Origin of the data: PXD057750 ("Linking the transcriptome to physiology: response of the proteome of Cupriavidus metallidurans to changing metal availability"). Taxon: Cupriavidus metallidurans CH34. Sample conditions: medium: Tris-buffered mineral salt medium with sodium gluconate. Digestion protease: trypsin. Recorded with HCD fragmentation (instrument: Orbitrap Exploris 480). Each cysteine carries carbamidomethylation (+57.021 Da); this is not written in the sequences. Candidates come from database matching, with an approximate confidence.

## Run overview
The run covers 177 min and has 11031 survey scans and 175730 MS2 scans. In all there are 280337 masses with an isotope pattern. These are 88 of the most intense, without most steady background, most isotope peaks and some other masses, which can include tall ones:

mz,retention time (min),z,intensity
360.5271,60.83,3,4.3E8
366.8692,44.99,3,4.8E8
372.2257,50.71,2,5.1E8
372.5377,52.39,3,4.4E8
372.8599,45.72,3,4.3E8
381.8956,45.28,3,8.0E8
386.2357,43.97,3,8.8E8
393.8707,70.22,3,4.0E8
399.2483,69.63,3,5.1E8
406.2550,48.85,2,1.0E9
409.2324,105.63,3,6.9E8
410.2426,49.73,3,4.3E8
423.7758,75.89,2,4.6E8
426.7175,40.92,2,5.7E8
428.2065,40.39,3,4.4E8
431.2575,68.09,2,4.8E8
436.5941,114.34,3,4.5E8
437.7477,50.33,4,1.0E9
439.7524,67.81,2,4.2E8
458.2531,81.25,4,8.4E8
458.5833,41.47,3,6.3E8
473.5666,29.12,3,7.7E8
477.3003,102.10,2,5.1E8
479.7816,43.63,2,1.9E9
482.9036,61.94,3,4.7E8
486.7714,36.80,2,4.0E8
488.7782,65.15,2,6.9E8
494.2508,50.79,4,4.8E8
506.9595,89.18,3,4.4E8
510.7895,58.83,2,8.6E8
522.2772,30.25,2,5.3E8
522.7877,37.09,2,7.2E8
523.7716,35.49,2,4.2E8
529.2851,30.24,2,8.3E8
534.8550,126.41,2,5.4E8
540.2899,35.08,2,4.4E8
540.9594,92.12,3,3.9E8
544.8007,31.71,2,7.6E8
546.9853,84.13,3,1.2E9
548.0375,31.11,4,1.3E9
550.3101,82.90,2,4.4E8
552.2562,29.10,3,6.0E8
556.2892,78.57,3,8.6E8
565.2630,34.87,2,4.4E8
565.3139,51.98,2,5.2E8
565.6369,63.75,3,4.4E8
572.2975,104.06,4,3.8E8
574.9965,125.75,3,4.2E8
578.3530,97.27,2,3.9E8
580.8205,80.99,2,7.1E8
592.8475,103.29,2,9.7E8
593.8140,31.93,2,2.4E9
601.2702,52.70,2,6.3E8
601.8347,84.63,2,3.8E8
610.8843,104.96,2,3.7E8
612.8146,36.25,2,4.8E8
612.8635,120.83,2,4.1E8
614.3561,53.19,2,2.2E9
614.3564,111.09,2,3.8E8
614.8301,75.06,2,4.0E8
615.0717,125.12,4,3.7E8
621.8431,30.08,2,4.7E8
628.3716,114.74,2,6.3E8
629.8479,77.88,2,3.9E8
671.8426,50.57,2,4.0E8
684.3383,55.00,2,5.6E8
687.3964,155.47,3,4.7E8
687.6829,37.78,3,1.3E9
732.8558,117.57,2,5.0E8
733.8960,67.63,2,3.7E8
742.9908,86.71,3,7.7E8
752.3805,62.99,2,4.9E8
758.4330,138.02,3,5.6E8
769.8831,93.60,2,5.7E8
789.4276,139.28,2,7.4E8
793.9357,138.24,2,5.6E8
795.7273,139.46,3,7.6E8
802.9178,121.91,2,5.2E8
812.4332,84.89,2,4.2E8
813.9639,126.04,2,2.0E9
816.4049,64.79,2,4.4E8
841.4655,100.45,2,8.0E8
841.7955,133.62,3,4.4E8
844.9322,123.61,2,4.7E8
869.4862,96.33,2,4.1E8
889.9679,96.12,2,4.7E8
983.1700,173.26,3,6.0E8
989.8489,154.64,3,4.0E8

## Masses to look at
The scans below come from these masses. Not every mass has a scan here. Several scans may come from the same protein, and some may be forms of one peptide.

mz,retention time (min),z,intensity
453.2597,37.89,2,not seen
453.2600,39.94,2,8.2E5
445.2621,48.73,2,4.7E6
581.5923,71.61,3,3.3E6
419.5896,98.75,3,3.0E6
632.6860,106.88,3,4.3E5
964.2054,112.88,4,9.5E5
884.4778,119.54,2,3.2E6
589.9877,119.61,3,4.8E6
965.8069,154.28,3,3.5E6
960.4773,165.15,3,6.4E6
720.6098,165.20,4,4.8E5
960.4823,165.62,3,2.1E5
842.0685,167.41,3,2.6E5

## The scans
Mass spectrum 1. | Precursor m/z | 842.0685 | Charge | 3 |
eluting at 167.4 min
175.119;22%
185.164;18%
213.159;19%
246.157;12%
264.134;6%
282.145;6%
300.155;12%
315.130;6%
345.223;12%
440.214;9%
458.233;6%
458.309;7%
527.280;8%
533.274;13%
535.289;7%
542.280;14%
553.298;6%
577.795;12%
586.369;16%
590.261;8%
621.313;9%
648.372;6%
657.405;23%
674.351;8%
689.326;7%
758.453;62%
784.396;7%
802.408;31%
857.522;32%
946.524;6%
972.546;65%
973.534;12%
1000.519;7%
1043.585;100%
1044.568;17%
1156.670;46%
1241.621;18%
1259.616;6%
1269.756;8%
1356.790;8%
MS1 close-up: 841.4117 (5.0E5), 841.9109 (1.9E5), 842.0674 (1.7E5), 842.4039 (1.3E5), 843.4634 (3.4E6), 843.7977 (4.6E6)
Call: DEPTADDLYEVGCIANILQM(+15.99)LK (low)
Marked peaks: 535.289 is y4, 648.372 is y5, 946.524 is y8

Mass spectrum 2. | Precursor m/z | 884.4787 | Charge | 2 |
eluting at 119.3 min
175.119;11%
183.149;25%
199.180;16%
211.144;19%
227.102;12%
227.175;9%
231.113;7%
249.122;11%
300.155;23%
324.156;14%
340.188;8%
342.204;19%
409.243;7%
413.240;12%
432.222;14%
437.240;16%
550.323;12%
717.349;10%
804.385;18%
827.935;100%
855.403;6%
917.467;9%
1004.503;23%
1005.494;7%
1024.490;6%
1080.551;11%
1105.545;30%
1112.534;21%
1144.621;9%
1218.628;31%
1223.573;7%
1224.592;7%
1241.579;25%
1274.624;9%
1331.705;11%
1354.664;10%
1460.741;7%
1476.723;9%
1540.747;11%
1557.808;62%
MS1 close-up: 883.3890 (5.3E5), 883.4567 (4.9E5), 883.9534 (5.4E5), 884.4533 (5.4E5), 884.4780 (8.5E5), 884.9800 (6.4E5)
Call: IPPEILTSLSGIDEAGR (high)
Marked peaks: 175.119 is y1, 183.149 is a2, 199.180 is int. IL-CO, 211.144 is b2, 227.102 is int. PE, 227.175 is int. IL, 324.156 is int. PPE, 340.188 is int. PEI, 409.243 is a4, 432.222 is y4, 437.240 is b4, 550.323 is b5, 717.349 is y7, 804.385 is y8, 827.935 is y16++, 917.467 is y9, 1004.503 is y10, 1105.545 is y11, 1218.628 is y12, 1331.705 is y13, 1460.741 is y14, 1557.808 is y15

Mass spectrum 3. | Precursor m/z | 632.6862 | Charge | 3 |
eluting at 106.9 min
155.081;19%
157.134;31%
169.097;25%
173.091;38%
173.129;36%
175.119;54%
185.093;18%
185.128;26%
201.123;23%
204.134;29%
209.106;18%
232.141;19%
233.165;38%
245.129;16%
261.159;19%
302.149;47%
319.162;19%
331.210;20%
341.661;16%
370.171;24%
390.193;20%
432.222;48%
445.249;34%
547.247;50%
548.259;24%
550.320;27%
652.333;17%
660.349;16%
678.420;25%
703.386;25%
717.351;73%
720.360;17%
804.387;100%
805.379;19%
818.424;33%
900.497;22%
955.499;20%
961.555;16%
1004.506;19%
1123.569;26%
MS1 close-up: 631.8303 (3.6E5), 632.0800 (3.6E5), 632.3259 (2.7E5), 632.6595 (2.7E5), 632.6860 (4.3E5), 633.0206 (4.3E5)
Compared with scan 2, the neutral mass is about 128.09 Da heavier. The peaks in common include scan 2's y1, y4, y7, y8 and y10. Moved by the same mass: that scan's b5 to 678.420 (b6 here).
Call: KIPPEILTSLSGIDEAGR (fairly high)
Marked peaks: 175.119 is y1, 232.141 is y2, 432.222 is y4, 547.247 is y5, 678.420 is b6, 717.351 is y7, 804.387 is y8, 1004.506 is y10

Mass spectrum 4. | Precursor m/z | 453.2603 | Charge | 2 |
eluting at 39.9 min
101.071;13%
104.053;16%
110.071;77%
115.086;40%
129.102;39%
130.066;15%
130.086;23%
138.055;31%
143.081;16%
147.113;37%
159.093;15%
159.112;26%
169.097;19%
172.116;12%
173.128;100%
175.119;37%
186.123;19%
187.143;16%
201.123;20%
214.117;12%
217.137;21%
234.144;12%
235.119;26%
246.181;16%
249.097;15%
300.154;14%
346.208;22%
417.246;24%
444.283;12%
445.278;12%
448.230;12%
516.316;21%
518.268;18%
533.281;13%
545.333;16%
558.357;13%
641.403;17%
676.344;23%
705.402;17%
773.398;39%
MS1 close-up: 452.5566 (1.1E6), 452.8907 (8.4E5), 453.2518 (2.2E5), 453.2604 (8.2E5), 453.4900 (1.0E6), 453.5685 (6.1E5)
Call: SIM(+15.99)LVAQK (high)
Marked peaks: 101.071 is immonium Q, 104.053 is immonium M, 129.102 is y1-H2O, 130.086 is y1-NH3, 147.113 is y1, 173.128 is a2, 201.123 is b2, 346.208 is y3, 445.278 is y4, 558.357 is y5, 705.402 is y6

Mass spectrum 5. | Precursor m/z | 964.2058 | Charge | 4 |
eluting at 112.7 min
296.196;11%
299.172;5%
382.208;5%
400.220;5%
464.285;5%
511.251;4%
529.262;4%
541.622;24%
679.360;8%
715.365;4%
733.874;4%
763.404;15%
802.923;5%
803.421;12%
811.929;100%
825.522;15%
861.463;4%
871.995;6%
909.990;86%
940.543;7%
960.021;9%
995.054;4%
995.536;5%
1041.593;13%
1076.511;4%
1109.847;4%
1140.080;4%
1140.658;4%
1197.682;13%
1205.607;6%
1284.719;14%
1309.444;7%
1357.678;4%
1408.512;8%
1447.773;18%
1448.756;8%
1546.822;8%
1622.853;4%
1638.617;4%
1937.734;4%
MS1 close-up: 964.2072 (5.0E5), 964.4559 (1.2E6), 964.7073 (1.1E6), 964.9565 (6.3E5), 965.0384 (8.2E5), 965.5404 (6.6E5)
Call: ANITEVSEDDSHFMCEAVPVPPAPVESAETEALRR (fairly high)
Marked peaks: 296.196 is int. VPV, 299.172 is b3, 382.208 is b4-H2O, 400.220 is b4, 511.251 is b5-H2O, 529.262 is b5, 541.622 is y15+++, 679.360 is y12++, 715.365 is b7, 763.404 is y14++, 802.923 is y15-H2O++, 803.421 is y15-NH3++, 811.929 is y15++, 861.463 is y16++, 909.990 is y17++, 1622.853 is y15
Probably co-isolated: SVPVVYSGVTDPVAAQLVK, 2+, precursor 965.04. Ions: 825.522 is y8, 940.543 is y9, 1041.593 is y10, 1140.658 is y11, 1197.682 is y12, 1284.719 is y13, 1447.773 is y14

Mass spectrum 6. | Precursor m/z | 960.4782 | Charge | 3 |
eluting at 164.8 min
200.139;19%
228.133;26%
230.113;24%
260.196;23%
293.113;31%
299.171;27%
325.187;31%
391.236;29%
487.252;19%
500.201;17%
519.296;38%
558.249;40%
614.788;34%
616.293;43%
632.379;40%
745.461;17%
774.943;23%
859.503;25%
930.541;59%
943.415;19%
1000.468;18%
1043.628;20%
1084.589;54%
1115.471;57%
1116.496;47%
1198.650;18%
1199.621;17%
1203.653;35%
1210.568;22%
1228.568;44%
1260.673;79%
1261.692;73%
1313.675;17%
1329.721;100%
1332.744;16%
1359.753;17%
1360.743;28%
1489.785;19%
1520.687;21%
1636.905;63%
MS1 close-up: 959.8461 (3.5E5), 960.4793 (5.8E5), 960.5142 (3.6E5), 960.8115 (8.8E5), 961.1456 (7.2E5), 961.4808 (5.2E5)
Call: TAAKDEPTADDLYEVGCIANILQMLK (high)
Marked peaks: 200.139 is int. AK, 228.133 is int. NI, 260.196 is y2, 293.113 is int. YE, 299.171 is int. IAN, 391.236 is y3, 487.252 is b5, 500.201 is int. PTADD, 519.296 is y4, 558.249 is b11++, 614.788 is b12++, 616.293 is b6, 632.379 is y5, 745.461 is y6, 859.503 is y7, 930.541 is y8, 1000.468 is b10, 1043.628 is y9, 1115.471 is b11, 1203.653 is y10, 1210.568 is b12-H2O, 1228.568 is b12, 1260.673 is y11, 1359.753 is y12, 1520.687 is b14

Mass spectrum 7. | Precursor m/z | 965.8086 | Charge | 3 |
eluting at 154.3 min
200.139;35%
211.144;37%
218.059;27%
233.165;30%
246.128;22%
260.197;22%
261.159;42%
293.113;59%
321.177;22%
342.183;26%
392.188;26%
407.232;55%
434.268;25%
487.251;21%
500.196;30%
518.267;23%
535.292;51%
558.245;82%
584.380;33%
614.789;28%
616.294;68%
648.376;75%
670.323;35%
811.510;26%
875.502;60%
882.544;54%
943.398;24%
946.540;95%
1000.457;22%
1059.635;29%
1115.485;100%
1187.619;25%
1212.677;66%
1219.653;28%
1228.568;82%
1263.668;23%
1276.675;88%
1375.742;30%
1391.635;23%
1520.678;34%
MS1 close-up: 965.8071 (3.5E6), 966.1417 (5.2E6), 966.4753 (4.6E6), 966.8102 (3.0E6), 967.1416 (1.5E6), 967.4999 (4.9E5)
Compared with scan 6, the neutral mass is about 15.99 Da heavier. Shared peaks include scan 6's b6, b10, b11, b11++, b12, b12++, b14 and y2. Moved by the same mass: scan 6's y3 to 407.232, y4 to 535.292, y5 to 648.376, y7 to 875.502, y8 to 946.540.
Call: TAAKDEPTADDLYEVGCIANILQM(+15.99)LK (high)
Marked peaks: 200.139 is int. AK, 218.059 is int. GC, 260.197 is y2, 293.113 is int. YE, 407.232 is y3, 487.251 is b5, 500.196 is int. PTADD, 518.267 is y4-NH3, 535.292 is y4, 558.245 is b11++, 584.380 is y5-CH4SO, 614.789 is b12++, 616.294 is b6, 648.376 is y5, 875.502 is y7, 882.544 is y8-CH4SO, 946.540 is y8, 1000.457 is b10, 1115.485 is b11, 1212.677 is y11-CH4SO, 1219.653 is y10, 1228.568 is b12, 1276.675 is y11, 1375.742 is y12, 1391.635 is b13, 1520.678 is b14

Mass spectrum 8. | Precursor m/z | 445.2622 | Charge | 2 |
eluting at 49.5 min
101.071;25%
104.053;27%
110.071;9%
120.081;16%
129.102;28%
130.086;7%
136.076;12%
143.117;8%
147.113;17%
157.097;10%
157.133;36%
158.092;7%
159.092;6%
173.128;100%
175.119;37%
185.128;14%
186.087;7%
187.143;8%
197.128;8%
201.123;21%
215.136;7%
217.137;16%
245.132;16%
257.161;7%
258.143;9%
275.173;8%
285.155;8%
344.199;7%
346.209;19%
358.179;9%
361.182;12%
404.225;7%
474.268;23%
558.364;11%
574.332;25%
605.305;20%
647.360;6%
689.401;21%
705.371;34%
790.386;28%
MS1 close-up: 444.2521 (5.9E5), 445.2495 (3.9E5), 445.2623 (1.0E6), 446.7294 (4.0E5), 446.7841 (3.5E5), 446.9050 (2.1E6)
Relative to scan 4, this peptide measures about 16.00 Da lighter. Recurring here: that scan's b2, y1, y3 and y5. Moved by the same mass: scan 4's y6 to 689.401.
Call: SIMLVAQK (high)
Marked peaks: 101.071 is immonium Q, 104.053 is immonium M, 129.102 is y1-H2O, 130.086 is y1-NH3, 147.113 is y1, 173.128 is a2, 201.123 is b2, 257.161 is y2-H2O, 258.143 is y2-NH3, 275.173 is y2, 344.199 is int. MLV, 346.209 is y3, 558.364 is y5, 689.401 is y6

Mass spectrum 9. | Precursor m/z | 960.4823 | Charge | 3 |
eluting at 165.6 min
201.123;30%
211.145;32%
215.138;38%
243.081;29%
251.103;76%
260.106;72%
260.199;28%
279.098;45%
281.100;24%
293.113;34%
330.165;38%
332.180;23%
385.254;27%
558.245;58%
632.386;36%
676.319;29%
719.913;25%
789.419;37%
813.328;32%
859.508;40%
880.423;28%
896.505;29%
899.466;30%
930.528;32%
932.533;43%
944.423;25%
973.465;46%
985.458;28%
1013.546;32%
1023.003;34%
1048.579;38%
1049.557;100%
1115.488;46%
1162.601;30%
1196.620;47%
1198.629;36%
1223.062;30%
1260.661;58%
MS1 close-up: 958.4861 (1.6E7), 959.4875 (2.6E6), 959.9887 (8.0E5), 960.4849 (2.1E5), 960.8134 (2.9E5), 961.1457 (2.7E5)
Same precursor as scan 6. The peaks in common include scan 6's b11, b11++, y2, y5, y7, y8 and y11.
Call: TAAKDEPTADDLYEVGCIANILQMLK (low)
Marked peaks: 260.199 is y2, 558.245 is b11++, 632.386 is y5, 859.508 is y7, 930.528 is y8, 1115.488 is b11, 1260.661 is y11

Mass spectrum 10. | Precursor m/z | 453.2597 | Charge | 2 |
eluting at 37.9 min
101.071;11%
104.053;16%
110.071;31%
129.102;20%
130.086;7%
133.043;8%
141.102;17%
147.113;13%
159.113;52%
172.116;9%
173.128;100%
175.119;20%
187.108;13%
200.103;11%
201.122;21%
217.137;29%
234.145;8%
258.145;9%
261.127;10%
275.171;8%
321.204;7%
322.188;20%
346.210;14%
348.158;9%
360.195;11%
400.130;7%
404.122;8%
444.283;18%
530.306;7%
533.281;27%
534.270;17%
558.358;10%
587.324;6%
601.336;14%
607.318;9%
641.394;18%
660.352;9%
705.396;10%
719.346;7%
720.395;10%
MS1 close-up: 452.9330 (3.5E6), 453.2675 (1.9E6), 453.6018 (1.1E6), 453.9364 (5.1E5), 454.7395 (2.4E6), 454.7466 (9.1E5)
Same precursor as scan 4, but 2 min earlier. Shared peaks include that scan's b2, y1, y3, y5 and y6.
Call: SIM(+15.99)LVAQK (high)
Marked peaks: 101.071 is immonium Q, 104.053 is immonium M, 129.102 is y1-H2O, 130.086 is y1-NH3, 147.113 is y1, 173.128 is a2, 201.122 is b2, 258.145 is y2-NH3, 275.171 is y2, 346.210 is y3, 348.158 is b3, 360.195 is int. M(+15.99)LV, 558.358 is y5, 641.394 is y6-CH4SO, 705.396 is y6

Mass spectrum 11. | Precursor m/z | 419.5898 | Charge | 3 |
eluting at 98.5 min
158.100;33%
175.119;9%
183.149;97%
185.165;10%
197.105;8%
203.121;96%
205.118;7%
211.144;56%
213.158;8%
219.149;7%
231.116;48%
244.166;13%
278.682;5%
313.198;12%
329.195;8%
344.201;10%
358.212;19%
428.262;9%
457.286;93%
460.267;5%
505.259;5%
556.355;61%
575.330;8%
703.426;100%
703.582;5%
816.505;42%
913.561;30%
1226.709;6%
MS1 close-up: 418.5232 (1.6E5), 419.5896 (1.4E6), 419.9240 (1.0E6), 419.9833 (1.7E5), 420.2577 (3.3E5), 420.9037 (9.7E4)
Call: MVIPLFVGRPK (high)
Marked peaks: 183.149 is int. IP-CO, 185.165 is int. VI-CO, 203.121 is a2, 211.144 is int. IP, 213.158 is int. VI, 231.116 is b2, 244.166 is y2, 278.682 is y5++, 313.198 is int. VGR, 344.201 is b3, 358.212 is int. PLF, 457.286 is y4, 460.267 is int. FVGR, 556.355 is y5, 703.426 is y6, 816.505 is y7, 913.561 is y8

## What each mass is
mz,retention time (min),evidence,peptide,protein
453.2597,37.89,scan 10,SIM(+15.99)LVAQK,lon
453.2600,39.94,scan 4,SIM(+15.99)LVAQK,lon
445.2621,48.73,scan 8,SIMLVAQK,lon
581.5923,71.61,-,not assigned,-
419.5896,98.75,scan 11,MVIPLFVGRPK,lon
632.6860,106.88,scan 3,KIPPEILTSLSGIDEAGR,lon
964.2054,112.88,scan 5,ANITEVSEDDSHFMCEAVPVPPAPVESAETEALRR,lon
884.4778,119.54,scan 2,IPPEILTSLSGIDEAGR,lon
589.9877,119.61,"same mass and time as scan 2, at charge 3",IPPEILTSLSGIDEAGR,lon
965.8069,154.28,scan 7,TAAKDEPTADDLYEVGCIANILQM(+15.99)LK,lon
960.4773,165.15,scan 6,TAAKDEPTADDLYEVGCIANILQMLK,lon
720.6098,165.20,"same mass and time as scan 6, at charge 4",TAAKDEPTADDLYEVGCIANILQMLK,lon
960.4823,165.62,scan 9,TAAKDEPTADDLYEVGCIANILQMLK (uncertain),"lon, if the peptide is right"
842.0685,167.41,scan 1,DEPTADDLYEVGCIANILQM(+15.99)LK (uncertain),"lon, if the peptide is right"

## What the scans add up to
- Scans 2, 3, 4, 5, 6, 7, 8, 10 and 11: 6 peptides of Lon protease (lon, Q1LM64). These scans cover residues 28-38, 52-85, 101-135 and 150-167 of its 803 residues. Scans 1 and 9 may belong here too.